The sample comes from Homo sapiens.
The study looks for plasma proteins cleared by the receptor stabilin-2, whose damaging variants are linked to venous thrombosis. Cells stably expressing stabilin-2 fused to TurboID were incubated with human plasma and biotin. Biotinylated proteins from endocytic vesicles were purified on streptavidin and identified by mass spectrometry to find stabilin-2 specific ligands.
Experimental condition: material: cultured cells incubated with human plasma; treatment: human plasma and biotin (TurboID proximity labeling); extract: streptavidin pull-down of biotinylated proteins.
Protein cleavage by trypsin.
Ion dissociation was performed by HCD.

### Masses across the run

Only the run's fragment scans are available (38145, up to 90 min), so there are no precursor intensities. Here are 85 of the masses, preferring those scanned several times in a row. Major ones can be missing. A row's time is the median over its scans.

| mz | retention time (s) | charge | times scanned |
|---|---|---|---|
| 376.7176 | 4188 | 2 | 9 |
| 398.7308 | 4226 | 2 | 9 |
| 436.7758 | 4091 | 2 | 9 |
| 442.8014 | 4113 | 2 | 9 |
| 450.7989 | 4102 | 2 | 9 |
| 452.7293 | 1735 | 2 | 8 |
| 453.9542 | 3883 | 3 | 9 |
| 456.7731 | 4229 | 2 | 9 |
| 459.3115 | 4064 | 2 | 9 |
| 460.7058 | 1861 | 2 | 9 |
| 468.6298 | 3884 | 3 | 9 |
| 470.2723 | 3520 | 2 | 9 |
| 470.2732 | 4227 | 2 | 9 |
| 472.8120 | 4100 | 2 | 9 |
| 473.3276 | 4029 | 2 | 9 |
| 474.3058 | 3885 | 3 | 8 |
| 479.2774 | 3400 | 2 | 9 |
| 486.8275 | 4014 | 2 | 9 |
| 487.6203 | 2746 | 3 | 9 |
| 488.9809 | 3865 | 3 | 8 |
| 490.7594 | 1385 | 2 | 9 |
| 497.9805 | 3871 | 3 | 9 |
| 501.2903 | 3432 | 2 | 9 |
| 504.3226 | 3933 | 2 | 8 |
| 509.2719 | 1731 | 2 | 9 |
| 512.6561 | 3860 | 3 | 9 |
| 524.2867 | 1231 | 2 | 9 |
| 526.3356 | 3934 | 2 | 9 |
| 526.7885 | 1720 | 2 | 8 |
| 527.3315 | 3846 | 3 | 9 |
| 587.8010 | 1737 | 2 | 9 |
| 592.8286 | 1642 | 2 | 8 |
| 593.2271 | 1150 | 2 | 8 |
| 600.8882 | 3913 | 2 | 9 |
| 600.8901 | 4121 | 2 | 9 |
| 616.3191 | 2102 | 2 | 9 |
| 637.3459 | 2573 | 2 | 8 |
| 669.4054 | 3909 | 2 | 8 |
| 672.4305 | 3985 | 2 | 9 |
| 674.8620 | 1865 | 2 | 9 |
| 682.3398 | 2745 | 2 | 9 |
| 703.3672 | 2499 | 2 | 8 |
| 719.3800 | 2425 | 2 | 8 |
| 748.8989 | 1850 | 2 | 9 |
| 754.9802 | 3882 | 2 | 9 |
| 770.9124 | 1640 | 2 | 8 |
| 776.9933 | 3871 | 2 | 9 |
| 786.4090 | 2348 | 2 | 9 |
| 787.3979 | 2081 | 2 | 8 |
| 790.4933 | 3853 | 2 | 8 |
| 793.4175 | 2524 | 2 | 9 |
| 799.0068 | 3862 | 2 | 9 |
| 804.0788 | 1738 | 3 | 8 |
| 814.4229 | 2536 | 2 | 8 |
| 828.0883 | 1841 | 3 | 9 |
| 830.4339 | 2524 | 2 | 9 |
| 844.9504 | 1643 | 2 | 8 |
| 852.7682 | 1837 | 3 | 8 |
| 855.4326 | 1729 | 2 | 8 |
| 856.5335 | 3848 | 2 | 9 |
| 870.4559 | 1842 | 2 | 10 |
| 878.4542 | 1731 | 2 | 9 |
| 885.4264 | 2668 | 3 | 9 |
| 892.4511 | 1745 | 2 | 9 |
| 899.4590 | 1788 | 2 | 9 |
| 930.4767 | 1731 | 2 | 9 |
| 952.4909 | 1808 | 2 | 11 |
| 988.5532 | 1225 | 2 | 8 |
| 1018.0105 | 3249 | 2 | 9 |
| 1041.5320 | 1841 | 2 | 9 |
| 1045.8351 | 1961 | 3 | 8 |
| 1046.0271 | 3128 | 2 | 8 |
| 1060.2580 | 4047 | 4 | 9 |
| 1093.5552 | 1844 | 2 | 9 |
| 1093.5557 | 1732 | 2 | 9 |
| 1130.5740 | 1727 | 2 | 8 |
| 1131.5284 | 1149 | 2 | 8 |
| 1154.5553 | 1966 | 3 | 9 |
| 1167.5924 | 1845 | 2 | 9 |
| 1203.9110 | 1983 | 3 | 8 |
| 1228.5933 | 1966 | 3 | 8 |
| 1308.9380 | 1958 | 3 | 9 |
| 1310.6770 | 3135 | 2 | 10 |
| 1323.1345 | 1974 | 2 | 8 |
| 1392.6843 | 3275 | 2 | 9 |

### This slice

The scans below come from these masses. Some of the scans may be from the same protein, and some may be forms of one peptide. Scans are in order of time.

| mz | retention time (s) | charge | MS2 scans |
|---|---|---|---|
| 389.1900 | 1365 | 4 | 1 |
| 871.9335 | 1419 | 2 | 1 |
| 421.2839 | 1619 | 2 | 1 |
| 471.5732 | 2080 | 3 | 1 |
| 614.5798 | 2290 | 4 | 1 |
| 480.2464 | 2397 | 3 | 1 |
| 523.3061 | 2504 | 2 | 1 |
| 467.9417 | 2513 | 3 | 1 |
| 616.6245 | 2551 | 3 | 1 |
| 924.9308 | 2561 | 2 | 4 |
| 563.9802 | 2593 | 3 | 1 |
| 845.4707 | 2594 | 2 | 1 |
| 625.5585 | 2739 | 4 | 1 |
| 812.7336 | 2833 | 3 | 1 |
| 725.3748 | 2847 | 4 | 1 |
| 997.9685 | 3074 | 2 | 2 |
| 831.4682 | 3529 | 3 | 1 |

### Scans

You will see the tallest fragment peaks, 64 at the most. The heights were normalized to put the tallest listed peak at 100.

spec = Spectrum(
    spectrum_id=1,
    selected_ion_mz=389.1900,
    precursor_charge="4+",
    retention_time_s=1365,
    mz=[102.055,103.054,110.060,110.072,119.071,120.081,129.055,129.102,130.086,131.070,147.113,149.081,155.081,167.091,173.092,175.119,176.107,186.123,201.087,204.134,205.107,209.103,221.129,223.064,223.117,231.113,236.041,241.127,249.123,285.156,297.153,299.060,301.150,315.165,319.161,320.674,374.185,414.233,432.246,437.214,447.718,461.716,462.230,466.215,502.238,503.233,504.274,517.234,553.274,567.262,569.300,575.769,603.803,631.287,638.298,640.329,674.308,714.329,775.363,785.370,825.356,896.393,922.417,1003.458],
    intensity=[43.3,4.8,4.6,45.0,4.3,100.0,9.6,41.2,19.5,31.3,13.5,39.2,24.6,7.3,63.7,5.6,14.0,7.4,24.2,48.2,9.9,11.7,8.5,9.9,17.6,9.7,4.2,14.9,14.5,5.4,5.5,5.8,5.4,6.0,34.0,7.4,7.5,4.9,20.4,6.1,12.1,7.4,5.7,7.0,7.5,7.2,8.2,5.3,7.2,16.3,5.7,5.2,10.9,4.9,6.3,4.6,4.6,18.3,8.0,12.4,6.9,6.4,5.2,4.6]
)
Matched peaks:
  147.113 y1
  204.134 y2
  319.161 y3
  432.246 y4
  569.300 y5
  285.156 y5^2
  320.674 y6^2
  553.274 y10^2
  603.803 y11^2
  201.087 b2
  129.102 y1-18
  130.086 y1-17
  186.123 y2-18
  301.150 y3-18
  414.233 y4-18
  896.393 b8-18
  173.092 a2
  209.103 internal-AH
  221.129 internal-FT-28
  231.113 internal-FT-18
  249.123 internal-FT
  437.214 internal-DAHL
  466.215 internal-GRHD
  102.055 imm E
  110.072 imm H
  120.081 imm F
Proposed peptide: AEFTGRHDAHLN[+0.9840]GK
Probability: 99%

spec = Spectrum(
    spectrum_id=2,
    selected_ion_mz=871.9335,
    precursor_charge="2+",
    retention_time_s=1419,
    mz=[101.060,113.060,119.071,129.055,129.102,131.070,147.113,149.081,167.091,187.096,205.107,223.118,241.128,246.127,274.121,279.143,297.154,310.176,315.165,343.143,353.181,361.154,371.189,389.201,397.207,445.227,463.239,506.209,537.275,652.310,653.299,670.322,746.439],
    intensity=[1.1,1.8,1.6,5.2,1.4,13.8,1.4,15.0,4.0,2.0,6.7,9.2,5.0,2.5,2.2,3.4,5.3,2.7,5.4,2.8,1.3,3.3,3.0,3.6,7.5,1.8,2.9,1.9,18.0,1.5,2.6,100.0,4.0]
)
Matched peaks: no ion series assigned
Proposed peptide: no peptide assigned

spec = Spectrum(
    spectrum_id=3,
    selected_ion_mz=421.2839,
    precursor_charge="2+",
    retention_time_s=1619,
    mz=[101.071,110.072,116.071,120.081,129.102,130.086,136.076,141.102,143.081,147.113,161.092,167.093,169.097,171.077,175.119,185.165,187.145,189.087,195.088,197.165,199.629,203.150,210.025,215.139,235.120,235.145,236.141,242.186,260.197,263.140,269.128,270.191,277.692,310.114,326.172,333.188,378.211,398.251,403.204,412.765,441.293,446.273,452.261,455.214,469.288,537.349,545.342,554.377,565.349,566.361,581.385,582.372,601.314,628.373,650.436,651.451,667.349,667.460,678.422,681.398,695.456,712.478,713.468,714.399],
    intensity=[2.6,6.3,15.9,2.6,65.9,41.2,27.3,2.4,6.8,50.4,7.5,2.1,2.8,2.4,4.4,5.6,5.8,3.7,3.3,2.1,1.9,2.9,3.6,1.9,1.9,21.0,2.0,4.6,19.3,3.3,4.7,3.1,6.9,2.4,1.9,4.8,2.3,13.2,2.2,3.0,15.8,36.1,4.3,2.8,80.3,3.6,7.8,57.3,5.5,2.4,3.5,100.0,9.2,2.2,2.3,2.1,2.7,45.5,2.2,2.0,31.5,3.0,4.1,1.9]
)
Matched peaks:
  147.113 y1
  260.197 y2
  270.191 b2
  398.251 b3
  469.288 b4
  235.145 b4^2
  582.372 b5
  695.456 b6
  129.102 y1-18
  130.086 y1-17
  242.186 y2-18
  452.261 b4-17
  565.349 b5-17
  441.293 a4
  554.377 a5
  667.460 a6
  101.071 imm Q
Proposed peptide: RLQAIIK
Probability: 99%

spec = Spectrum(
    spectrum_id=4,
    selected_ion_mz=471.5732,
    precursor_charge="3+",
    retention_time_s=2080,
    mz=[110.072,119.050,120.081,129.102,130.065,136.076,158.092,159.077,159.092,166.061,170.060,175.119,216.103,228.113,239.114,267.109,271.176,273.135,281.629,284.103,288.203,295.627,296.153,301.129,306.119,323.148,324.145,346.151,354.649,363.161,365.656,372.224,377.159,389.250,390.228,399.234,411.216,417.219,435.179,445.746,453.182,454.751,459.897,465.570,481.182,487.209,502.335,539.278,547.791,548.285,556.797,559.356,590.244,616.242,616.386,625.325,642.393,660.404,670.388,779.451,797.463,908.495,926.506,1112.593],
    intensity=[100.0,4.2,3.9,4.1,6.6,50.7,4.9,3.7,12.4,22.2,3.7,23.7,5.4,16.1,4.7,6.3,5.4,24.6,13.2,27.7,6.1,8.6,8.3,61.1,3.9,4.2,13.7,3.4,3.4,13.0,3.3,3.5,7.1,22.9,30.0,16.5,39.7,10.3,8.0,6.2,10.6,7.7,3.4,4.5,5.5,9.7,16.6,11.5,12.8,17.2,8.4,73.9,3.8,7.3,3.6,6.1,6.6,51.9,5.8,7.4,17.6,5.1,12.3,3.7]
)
Matched peaks:
  175.119 y1
  288.203 y2
  389.250 y3
  502.335 y4
  559.356 y5
  660.404 y6
  797.463 y7
  399.234 y7^2
  926.506 y8
  1112.593 y9
  556.797 y9^2
  625.325 y10^2
  417.219 y10^3
  301.129 b2
  487.209 b3
  377.159 b5^2
  158.092 y1-17
  271.176 y2-17
  372.224 y3-17
  642.393 y6-18
  779.451 y7-18
  390.228 y7-18^2
  908.495 y8-18
  454.751 y8-18^2
  547.791 y9-18^2
  548.285 y9-17^2
  273.135 a2
  465.570 p-18^3
  159.077 internal-TG
  239.114 internal-HT
  267.109 internal-EH
  296.153 internal-HW-28
  324.145 internal-HW
  590.244 internal-HWEH
  110.072 imm H
  136.076 imm Y
  159.092 imm W
Proposed peptide: YHWEHTGLTLR
Probability: 99%

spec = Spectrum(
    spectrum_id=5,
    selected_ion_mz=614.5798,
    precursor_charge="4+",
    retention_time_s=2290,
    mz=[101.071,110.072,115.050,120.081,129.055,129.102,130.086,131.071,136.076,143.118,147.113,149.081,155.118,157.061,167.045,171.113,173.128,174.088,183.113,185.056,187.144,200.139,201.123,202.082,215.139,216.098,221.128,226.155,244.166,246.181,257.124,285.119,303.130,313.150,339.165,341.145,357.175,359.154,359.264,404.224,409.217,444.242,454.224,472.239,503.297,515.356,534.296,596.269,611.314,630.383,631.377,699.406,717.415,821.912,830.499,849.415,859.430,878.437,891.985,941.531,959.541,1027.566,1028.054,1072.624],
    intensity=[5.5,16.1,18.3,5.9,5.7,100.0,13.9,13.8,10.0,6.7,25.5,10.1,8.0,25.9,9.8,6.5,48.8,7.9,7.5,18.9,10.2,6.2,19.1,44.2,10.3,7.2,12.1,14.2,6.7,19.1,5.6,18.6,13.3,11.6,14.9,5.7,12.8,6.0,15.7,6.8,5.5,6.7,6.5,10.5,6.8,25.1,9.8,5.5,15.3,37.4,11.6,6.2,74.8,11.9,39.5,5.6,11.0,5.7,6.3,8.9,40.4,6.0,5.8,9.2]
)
Matched peaks:
  147.113 y1
  246.181 y2
  359.264 y3
  515.356 y5
  630.383 y6
  717.415 y7
  830.499 y8
  959.541 y9
  1072.624 y10
  891.985 y16^2
  1027.566 y19^2
  202.082 b2
  303.130 b3
  129.102 y1-18
  130.086 y1-17
  699.406 y7-18
  941.531 y9-18
  185.056 b2-17
  285.119 b3-18
  174.088 a2
  143.118 internal-VA-28
  171.113 internal-VA
  173.128 internal-TV-28
  183.113 internal-TV-18
  187.144 internal-TL-28
  201.123 internal-TV
  215.139 internal-TL
  216.098 internal-NT
  359.154 internal-SN[+0.9840]GV
  409.217 internal-ASLH
  110.072 imm H
Proposed peptide: SNTVASLHTEKNTLELSN[+0.9840]GVIVK
Probability: 99%

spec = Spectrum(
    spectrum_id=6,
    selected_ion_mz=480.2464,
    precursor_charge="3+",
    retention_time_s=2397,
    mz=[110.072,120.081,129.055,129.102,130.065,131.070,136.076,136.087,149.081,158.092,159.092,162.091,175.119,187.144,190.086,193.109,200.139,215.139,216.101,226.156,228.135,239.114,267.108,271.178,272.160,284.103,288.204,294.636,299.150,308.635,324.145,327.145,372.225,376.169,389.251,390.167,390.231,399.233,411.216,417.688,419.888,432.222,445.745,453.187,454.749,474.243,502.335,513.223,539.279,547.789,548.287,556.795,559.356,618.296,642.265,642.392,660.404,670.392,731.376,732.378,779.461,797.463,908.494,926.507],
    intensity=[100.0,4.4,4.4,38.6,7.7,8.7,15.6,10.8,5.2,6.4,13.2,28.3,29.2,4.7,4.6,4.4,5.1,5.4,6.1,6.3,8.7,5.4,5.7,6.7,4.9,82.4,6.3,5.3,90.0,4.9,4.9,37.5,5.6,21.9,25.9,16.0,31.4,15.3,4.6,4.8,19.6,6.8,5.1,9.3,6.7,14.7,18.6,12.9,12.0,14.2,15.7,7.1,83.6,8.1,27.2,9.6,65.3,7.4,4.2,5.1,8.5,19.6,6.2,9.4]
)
Against scan 4, the neutral mass is about 26.02 Da heavier. Shared peaks include scan 4's y3, y4, y5, y6, y7, y7^2, y8 and y9^2. Shifted by that mass, divided by the ion's charge: scan 4's b2 to 327.145, b3 to 513.223, b5^2 to 390.167.
Matched peaks:
  175.119 y1
  288.204 y2
  389.251 y3
  502.335 y4
  559.356 y5
  660.404 y6
  797.463 y7
  399.233 y7^2
  926.507 y8
  556.795 y9^2
  190.086 b1
  327.145 b2
  513.223 b3
  642.265 b4
  390.167 b5^2
  158.092 y1-17
  271.178 y2-17
  372.225 y3-17
  642.392 y6-18
  390.231 y7-18^2
  908.494 y8-18
  454.749 y8-18^2
  547.789 y9-18^2
  548.287 y9-17^2
  162.091 a1
  299.150 a2
  474.243 p-18^3
  187.144 internal-LT-28
  215.139 internal-LT
  239.114 internal-HT
  267.108 internal-EH
  272.160 internal-TGL
  324.145 internal-HW
  453.187 internal-HWE
  110.072 imm H
  136.076 imm Y
  159.092 imm W
Proposed peptide: [+26.0157]-YHWEHTGLTLR
Probability: 90%

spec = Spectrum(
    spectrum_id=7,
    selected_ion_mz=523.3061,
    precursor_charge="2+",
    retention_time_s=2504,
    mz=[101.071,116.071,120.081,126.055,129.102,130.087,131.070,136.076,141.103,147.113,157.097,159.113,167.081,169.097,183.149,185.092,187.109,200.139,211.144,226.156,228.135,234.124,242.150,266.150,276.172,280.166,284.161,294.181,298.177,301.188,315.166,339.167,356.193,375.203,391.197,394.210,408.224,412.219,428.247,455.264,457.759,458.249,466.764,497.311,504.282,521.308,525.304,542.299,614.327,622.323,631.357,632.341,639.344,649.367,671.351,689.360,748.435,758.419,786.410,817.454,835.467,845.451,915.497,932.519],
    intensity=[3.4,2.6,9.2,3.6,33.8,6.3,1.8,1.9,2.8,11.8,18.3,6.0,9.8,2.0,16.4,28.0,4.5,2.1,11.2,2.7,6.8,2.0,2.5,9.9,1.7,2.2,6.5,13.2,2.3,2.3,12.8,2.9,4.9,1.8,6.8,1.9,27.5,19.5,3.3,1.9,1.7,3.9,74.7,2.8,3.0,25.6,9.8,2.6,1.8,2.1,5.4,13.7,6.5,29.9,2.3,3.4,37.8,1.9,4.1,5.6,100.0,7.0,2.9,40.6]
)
Matched peaks:
  147.113 y1
  294.181 y2
  408.224 y3
  521.308 y4
  649.367 y5
  748.435 y6
  835.467 y7
  932.519 y8
  466.764 y8^2
  211.144 b2
  298.177 b3
  525.304 b5
  129.102 y1-18
  130.087 y1-17
  276.172 y2-18
  391.197 y3-17
  504.282 y4-17
  632.341 y5-17
  817.454 y7-18
  915.497 y8-17
  457.759 y8-18^2
  458.249 y8-17^2
  280.166 b3-18
  183.149 a2
  497.311 a5
  157.097 internal-PS-28
  159.113 internal-SV-28
  167.081 internal-PS-18
  169.097 internal-SV-18
  185.092 internal-PS
  187.109 internal-SV
  200.139 internal-VQ-28
  228.135 internal-VQ
  242.150 internal-QI
  266.150 internal-PSV-18
  284.161 internal-PSV
  315.166 internal-SVQ
  356.193 internal-QIN
  375.203 internal-INF
  412.219 internal-PSVQ
  428.247 internal-SVQI
  455.264 internal-VQIN
  639.344 internal-PSVQIN
  101.071 imm Q
  120.081 imm F
Proposed peptide: IPSVQINFK
Probability: 99%

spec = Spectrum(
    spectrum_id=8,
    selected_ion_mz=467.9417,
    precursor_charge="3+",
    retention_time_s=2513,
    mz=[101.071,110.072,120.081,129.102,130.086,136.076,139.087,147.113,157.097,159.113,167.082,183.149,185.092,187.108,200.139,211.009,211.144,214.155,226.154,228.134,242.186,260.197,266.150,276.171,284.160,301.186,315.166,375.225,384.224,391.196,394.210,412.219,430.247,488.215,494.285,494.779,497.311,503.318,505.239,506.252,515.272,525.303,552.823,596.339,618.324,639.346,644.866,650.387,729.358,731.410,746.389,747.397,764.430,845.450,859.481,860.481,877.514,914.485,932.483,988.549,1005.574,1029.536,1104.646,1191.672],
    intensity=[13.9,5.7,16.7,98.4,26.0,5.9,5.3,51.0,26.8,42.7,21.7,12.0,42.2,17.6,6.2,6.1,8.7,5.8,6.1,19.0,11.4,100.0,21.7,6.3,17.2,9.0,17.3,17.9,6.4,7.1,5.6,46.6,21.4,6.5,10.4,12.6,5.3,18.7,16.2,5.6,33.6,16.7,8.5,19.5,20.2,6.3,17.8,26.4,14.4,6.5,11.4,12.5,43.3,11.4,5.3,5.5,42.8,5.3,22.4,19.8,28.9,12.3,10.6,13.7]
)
Compared with scan 7, the neutral mass is about 356.21 Da heavier. Shared peaks include scan 7's b2, b5 and y1. Moved by the same mass: scan 7's y2 to 650.387 (y5 here), y3 to 764.430 (y6 here), y4 to 877.514 (y7 here), y5 to 1005.574 (y8 here), y6 to 1104.646 (y9 here).
Matched peaks:
  147.113 y1
  260.197 y2
  375.225 y3
  503.318 y4
  650.387 y5
  764.430 y6
  877.514 y7
  1005.574 y8
  1104.646 y9
  552.823 y9^2
  1191.672 y10
  596.339 y10^2
  644.866 y11^2
  430.247 y11^3
  211.144 b2
  525.303 b5
  129.102 y1-18
  130.086 y1-17
  242.186 y2-18
  747.397 y6-17
  860.481 y7-17
  988.549 y8-17
  494.285 y8-18^2
  494.779 y8-17^2
  183.149 a2
  497.311 a5
  157.097 internal-PS-28
  159.113 internal-SV-28
  167.082 internal-PS-18
  185.092 internal-PS
  187.108 internal-SV
  200.139 internal-VQ-28
  228.134 internal-VQ
  266.150 internal-PSV-18
  276.171 internal-FK
  284.160 internal-PSV
  315.166 internal-SVQ
  391.196 internal-FKD
  412.219 internal-PSVQ
  505.239 internal-NFKD
  639.346 internal-PSVQIN
  101.071 imm Q
  120.081 imm F
Proposed peptide: IPSVQINFKDLK
Probability: 99%

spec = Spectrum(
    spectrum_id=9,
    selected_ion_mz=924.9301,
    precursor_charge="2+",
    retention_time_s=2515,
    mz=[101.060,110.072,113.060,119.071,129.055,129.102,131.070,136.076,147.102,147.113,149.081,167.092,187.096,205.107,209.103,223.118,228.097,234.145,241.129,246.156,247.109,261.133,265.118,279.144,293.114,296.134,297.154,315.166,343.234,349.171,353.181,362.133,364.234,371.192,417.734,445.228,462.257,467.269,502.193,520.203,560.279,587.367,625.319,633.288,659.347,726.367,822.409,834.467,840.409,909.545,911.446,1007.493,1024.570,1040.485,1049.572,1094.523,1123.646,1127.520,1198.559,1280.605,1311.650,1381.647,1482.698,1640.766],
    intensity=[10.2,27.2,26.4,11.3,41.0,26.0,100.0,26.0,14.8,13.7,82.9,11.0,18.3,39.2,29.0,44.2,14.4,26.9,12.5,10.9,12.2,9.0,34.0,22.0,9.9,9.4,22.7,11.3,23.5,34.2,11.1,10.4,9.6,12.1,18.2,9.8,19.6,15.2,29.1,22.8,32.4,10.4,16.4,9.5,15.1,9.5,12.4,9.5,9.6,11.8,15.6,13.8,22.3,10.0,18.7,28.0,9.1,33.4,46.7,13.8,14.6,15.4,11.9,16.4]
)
Matched peaks:
  147.113 y1
  234.145 y2
  349.171 y3
  462.257 y4
  625.319 y5
  726.367 y6
  840.409 y7
  911.446 y8
  1040.485 y9
  1127.520 y10
  1198.559 y11
  1311.650 y12
  293.114 b2
  129.102 y1-18
  445.228 y4-17
  362.133 b3-18
  520.203 b5-18
  633.288 b6-18
  265.118 a2
  136.076 imm Y
Proposed peptide: EYSGTIASEANTYLN[+0.9840]SK
Probability: 99%

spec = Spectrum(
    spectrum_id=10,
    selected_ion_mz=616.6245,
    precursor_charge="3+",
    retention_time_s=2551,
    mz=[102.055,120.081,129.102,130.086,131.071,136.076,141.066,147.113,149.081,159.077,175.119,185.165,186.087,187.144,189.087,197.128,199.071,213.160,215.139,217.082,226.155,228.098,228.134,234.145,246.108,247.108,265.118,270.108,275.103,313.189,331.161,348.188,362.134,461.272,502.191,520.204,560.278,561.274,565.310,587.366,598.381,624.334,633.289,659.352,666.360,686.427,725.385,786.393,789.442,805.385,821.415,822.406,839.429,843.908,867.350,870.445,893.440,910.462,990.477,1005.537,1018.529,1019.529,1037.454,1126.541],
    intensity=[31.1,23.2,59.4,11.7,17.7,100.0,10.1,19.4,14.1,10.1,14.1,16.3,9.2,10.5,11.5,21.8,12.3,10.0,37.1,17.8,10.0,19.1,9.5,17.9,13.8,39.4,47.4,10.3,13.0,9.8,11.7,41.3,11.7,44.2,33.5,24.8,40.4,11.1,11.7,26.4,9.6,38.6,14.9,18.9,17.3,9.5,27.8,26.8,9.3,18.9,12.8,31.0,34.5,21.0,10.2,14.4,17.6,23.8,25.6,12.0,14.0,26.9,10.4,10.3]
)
Compared with scan 9, the neutral mass is about 0.99 Da lighter. Shared peaks include that scan's y1 and y2. Moved by the same mass: scan 9's y4 to 461.272, y5 to 624.334, y6 to 725.385, y7 to 839.429, y8 to 910.462.
Matched peaks:
  147.113 y1
  234.145 y2
  348.188 y3
  461.272 y4
  624.334 y5
  725.385 y6
  839.429 y7
  910.462 y8
  1126.541 y10
  129.102 y1-18
  130.086 y1-17
  331.161 y3-17
  821.415 y7-18
  822.406 y7-17
  893.440 y8-17
  275.103 b2-18
  362.134 b3-18
  520.204 b5-18
  633.289 b6-18
  102.055 a1
  265.118 a2
  141.066 internal-GT-18
  159.077 internal-GT
  186.087 internal-AN
  187.144 internal-TI-28
  189.087 internal-SE-28
  197.128 internal-TI-18
  199.071 internal-SE-18
  215.139 internal-TI
  217.082 internal-SE
  228.098 internal-SGT-18
  228.134 internal-LN
  246.108 internal-SGT
  136.076 imm Y
Proposed peptide: EYSGTIASEANTYLNSK
Probability: 99%

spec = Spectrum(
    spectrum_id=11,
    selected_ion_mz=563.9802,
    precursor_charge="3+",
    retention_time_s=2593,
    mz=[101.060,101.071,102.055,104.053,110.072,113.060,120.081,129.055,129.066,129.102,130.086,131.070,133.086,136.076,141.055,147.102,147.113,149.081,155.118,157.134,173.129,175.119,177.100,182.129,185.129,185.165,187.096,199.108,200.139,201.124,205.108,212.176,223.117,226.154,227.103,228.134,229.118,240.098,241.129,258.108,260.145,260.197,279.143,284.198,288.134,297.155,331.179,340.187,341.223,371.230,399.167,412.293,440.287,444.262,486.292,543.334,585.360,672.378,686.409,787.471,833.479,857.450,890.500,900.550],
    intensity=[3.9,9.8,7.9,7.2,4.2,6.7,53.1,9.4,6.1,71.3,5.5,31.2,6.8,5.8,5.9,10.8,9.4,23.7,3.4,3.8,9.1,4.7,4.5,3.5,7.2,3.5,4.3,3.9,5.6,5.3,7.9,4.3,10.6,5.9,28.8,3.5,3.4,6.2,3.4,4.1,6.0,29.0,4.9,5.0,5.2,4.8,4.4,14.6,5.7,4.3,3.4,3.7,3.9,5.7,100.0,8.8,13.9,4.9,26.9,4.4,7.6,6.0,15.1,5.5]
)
Matched peaks:
  147.113 y1
  260.197 y2
  486.292 y4
  585.360 y5
  686.409 y6
  833.479 y7
  890.500 y8
  260.145 b2
  331.179 b3
  444.262 b4
  543.334 b5
  672.378 b6
  857.450 b8
  129.102 y1-18
  130.086 y1-17
  371.230 y3-18
  157.134 internal-AL-28
  173.129 internal-TV-28
  185.129 internal-AL
  199.108 internal-PE-28
  200.139 internal-KA
  201.124 internal-TV
  227.103 internal-PE
  229.118 internal-VE
  240.098 internal-EQ-18
  258.108 internal-EQ
  284.198 internal-ALV
  340.187 internal-PEI
  412.293 internal-KALV
  101.071 imm Q
  102.055 imm E
  104.053 imm M
  120.081 imm F
Proposed peptide: MKALVEQGFTVPEIK
Probability: 99%

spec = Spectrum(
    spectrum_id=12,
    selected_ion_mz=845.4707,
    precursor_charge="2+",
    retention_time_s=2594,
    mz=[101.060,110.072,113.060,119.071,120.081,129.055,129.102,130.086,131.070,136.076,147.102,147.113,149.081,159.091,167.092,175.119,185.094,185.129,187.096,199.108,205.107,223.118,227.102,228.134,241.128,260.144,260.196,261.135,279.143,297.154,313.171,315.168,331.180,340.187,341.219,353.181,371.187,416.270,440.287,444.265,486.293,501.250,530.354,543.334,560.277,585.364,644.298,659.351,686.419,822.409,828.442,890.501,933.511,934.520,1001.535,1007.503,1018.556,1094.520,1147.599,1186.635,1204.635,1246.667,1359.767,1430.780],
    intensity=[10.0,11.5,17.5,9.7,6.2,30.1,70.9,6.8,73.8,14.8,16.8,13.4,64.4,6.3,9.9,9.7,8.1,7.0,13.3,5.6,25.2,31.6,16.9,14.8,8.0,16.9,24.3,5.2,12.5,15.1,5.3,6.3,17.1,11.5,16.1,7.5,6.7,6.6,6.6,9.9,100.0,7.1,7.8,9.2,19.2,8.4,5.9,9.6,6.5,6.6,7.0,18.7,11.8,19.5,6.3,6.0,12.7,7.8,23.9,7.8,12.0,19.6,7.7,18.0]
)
Same neutral mass as scan 11, in a different charge state and at about the same time. Shared peaks include scan 11's b4, b5, y1, y2, y4, y5, y6 and y8.
Matched peaks:
  147.113 y1
  260.196 y2
  486.293 y4
  585.364 y5
  686.419 y6
  890.501 y8
  1018.556 y9
  1147.599 y10
  1246.667 y11
  1359.767 y12
  1430.780 y13
  260.144 b2
  331.180 b3
  444.265 b4
  543.334 b5
  1204.635 b11
  129.102 y1-18
  130.086 y1-17
  1001.535 y9-17
  313.171 b3-18
  1186.635 b11-18
  416.270 a4
  340.187 internal-PEI
  120.081 imm F
Proposed peptide: MKALVEQGFTVPEIK
Probability: 90%

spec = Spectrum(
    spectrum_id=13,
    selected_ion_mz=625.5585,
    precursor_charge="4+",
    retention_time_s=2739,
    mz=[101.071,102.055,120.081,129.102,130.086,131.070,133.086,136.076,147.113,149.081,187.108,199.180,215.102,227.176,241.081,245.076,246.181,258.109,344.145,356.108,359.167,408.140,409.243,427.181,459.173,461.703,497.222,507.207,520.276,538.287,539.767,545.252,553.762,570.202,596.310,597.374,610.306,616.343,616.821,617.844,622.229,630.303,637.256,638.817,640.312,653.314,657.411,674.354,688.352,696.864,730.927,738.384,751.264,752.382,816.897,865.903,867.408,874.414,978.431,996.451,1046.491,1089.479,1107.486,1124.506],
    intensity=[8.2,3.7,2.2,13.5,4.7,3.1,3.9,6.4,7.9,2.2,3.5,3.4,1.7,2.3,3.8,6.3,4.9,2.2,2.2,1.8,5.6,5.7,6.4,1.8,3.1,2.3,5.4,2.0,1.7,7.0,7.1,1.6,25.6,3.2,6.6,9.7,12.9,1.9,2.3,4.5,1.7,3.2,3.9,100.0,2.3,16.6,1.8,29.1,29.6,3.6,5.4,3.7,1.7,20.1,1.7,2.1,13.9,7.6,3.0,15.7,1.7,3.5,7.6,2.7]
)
Matched peaks:
  147.113 y1
  246.181 y2
  409.243 y3
  538.287 y4
  653.314 y5
  752.382 y6
  867.408 y7
  996.451 y8
  1124.506 y9
  359.167 b3
  637.256 b5
  461.703 b7^2
  497.222 b8^2
  553.762 b9^2
  610.306 b10^2
  638.817 b11^2
  688.352 b12^2
  816.897 b14^2
  874.414 b15^2
  129.102 y1-18
  130.086 y1-17
  520.276 y4-18
  1107.486 y9-17
  545.252 b9-17^2
  630.303 b11-17^2
  865.903 b15-17^2
  187.108 internal-DV-28
  199.180 internal-LL-28
  215.102 internal-DV
  227.176 internal-LL
  245.076 internal-ED
  258.109 internal-QE
  344.145 internal-EDV
  408.140 internal-DEY
  459.173 internal-EDVD
  507.207 internal-VDEY
  101.071 imm Q
  102.055 imm E
  136.076 imm Y
Proposed peptide: RSDYDREALLGVQEDVDEYVK
Probability: 90%

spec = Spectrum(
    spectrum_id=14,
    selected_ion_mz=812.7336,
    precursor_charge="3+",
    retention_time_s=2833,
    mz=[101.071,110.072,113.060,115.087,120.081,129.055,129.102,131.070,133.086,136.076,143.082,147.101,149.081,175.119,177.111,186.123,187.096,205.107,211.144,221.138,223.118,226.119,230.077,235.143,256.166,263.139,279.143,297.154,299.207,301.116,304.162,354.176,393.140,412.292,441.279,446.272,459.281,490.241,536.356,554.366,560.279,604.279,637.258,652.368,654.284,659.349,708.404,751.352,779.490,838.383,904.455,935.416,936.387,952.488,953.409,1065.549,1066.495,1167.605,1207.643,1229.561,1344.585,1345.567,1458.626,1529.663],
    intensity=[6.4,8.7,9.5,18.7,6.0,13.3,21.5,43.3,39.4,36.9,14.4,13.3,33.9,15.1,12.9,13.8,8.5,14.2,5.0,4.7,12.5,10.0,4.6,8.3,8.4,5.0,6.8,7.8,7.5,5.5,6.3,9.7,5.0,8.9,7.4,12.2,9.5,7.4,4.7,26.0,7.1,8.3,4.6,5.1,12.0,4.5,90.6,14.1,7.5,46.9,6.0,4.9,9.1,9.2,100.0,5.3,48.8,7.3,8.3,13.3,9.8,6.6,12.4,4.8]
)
Matched peaks:
  175.119 y1
  304.162 y2
  490.241 y3
  604.279 y4
  751.352 y5
  838.383 y6
  953.409 y7
  1066.495 y8
  1229.561 y9
  1344.585 y10
  1458.626 y11
  1529.663 y12
  143.082 b2
  256.166 b3
  441.279 b5
  554.366 b6
  1207.643 b12
  936.387 y7-17
  536.356 b6-18
  115.087 a2
  186.123 internal-GK
  211.144 internal-LP
  226.119 internal-PQ
  230.077 internal-ND
  299.207 internal-LGK
  301.116 internal-AND
  354.176 internal-PQQ
  393.140 internal-NDY
  412.292 internal-LGKL
  654.284 internal-PQQAND
  101.071 imm Q
  120.081 imm F
  136.076 imm Y
Proposed peptide: AALGKLPQQANDYLN[+0.9840]SFNWER
Probability: 99%

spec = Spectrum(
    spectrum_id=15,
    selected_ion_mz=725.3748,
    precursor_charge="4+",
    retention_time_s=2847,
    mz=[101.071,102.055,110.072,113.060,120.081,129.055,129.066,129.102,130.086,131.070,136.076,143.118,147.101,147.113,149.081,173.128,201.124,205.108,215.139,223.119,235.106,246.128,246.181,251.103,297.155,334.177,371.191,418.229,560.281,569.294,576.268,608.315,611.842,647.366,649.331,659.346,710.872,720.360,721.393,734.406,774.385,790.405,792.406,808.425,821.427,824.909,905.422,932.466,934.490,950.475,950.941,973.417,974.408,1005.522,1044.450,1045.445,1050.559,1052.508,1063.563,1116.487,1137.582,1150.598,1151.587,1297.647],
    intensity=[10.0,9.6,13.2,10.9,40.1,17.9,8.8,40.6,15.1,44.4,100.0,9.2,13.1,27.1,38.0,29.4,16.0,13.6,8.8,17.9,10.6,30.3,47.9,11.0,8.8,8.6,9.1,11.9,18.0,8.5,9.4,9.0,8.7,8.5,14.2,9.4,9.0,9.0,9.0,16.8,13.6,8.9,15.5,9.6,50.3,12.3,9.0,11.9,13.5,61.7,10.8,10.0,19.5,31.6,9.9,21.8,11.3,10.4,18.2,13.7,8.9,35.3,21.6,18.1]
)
Matched peaks:
  147.113 y1
  246.181 y2
  418.229 y4
  647.366 y6
  734.406 y7
  821.427 y8
  950.475 y9
  1063.563 y10
  1150.598 y11
  1297.647 y12
  649.331 y12^2
  774.385 y14^2
  824.909 y15^2
  129.066 b2
  608.315 b6
  721.393 b7
  808.425 b8
  1050.559 b10
  1137.582 b11
  569.294 b11^2
  129.102 y1-18
  130.086 y1-17
  932.466 y9-18
  710.872 b14-18^2
  792.406 b15-18^2
  101.071 a2
  173.128 internal-LS-28
  201.124 internal-LS
  215.139 internal-LT
  235.106 internal-FS
  251.103 internal-SY
  102.055 imm E
  110.072 imm H
  120.081 imm F
  136.076 imm Y
Proposed peptide: GAVDHKLSLESLTSYFSIESSTKGDVK
Probability: 99%

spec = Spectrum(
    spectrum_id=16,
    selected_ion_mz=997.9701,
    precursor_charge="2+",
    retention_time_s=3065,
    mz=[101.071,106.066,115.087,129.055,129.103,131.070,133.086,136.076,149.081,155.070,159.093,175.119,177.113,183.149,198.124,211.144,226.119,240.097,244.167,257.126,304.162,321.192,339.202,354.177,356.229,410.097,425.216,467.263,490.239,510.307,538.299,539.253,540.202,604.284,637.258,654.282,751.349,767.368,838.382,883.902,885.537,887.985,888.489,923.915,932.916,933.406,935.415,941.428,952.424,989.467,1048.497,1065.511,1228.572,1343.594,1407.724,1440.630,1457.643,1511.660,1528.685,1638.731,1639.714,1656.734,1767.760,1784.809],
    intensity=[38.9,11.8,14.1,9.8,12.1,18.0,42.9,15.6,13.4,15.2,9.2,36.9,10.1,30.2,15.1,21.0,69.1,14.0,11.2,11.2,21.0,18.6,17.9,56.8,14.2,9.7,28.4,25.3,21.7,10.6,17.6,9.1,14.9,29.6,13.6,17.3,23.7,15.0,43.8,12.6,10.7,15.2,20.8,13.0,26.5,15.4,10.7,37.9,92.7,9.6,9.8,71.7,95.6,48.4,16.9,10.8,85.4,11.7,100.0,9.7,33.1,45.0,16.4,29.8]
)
Against scan 14, this peptide measures about 441.25 Da lighter. Shared peaks include that scan's y1, y2, y3, y4, y5 and y6.
Matched peaks:
  175.119 y1
  304.162 y2
  490.239 y3
  604.284 y4
  751.349 y5
  838.382 y6
  952.424 y7
  1065.511 y8
  1228.572 y9
  1343.594 y10
  1457.643 y11
  1528.685 y12
  1656.734 y13
  1784.809 y14
  941.428 y15^2
  211.144 b2
  339.202 b3
  467.263 b4
  538.299 b5
  767.368 b7
  1048.497 y8-17
  1440.630 y11-17
  1511.660 y12-17
  1638.731 y13-18
  1639.714 y13-17
  1767.760 y14-17
  883.902 y14-18^2
  932.916 y15-17^2
  321.192 b3-18
  183.149 a2
  510.307 a5
  989.467 p-17^2
  198.124 internal-PQ-28
  226.119 internal-PQ
  257.126 internal-QQ
  354.177 internal-PQQ
  425.216 internal-PQQA
  539.253 internal-PQQAN
  654.282 internal-PQQAND
  101.071 imm Q
  136.076 imm Y
  159.093 imm W
Proposed peptide: LPQQANDYLNSFNWER
Probability: 99%

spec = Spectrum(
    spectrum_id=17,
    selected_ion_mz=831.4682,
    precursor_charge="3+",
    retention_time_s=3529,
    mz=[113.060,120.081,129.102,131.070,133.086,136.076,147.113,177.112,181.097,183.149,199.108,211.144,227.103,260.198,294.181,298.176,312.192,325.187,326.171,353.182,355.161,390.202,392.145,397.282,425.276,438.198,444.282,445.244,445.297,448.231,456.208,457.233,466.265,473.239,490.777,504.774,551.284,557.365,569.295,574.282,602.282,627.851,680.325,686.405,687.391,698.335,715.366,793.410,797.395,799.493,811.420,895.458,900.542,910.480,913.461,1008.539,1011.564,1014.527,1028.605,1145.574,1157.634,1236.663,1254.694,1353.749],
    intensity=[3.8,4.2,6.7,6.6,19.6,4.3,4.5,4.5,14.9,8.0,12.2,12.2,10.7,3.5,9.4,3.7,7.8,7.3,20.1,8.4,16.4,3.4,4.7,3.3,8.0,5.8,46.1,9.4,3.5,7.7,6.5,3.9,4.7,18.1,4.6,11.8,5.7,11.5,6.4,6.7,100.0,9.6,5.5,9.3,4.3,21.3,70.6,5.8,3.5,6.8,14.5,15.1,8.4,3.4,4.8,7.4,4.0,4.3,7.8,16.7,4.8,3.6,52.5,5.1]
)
Matched peaks:
  147.113 y1
  260.198 y2
  444.282 y4
  557.365 y5
  686.405 y6
  799.493 y7
  900.542 y8
  1028.605 y9
  1157.634 y10
  1254.694 y11
  627.851 y11^2
  211.144 b2
  326.171 b3
  473.239 b4
  602.282 b5
  715.366 b6
  913.461 b8
  129.102 y1-18
  1011.564 y9-17
  895.458 b8-18
  1008.539 b9-18
  183.149 a2
  298.176 a3
  445.244 a4
  181.097 internal-PT-18
  199.108 internal-PT
  227.103 internal-PE
  294.181 internal-LPT-18
  312.192 internal-LPT
  355.161 internal-PEQ
  390.202 internal-FEL
  392.145 internal-DFE
  425.276 internal-LPTI
  456.208 internal-PEQT
  569.295 internal-PEQTI
  698.335 internal-PEQTIE
  120.081 imm F
Proposed peptide: [+26.0157]-IADFELPTIIVPEQTIEIPSIK
Probability: 90%

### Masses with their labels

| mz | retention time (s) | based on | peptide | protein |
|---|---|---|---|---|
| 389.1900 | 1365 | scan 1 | AEFTGRHDAHLN[+0.9840]GK | APOB |
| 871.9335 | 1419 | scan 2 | unlabelled | - |
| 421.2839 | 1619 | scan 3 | RLQAIIK | RCN2 (or a close relative) |
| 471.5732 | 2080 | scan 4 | YHWEHTGLTLR | APOB |
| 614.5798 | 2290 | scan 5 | SNTVASLHTEKNTLELSN[+0.9840]GVIVK | APOB |
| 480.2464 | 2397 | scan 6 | [+26.0157]-YHWEHTGLTLR | APOB |
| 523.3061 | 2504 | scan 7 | IPSVQINFK | APOB |
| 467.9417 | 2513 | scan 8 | IPSVQINFKDLK | APOB |
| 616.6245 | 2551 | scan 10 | EYSGTIASEANTYLNSK | APOB |
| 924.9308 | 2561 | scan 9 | EYSGTIASEANTYLN[+0.9840]SK | APOB |
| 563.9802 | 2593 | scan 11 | MKALVEQGFTVPEIK | APOB |
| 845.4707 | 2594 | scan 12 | MKALVEQGFTVPEIK | APOB |
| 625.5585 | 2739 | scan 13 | RSDYDREALLGVQEDVDEYVK | RCN2 |
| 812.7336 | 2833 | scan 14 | AALGKLPQQANDYLN[+0.9840]SFNWER | APOB |
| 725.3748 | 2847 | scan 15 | GAVDHKLSLESLTSYFSIESSTKGDVK | APOB |
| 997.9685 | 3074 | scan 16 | LPQQANDYLNSFNWER | APOB |
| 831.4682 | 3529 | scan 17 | [+26.0157]-IADFELPTIIVPEQTIEIPSIK | APOB |

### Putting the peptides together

- Scans 1, 4, 5, 6, 7, 8, 9, 10, 11, 12, 14, 15, 16 and 17: 11 peptides of Apolipoprotein B-100 (APOB, P04114). These scans cover residues 2113-2133, 2577-2591, 2626-2637, 2854-2876, 3015-3028, 3475-3501, 3508-3524, 3847-3868 and 4088-4098 of its 4563 residues.
- Scans 3 and 13: 2 peptides of Reticulocalbin-2 (RCN2, Q14257). These scans cover residues 36-56 and 65-71 of its 317 residues. 1 of the peptides could also come from a close relative.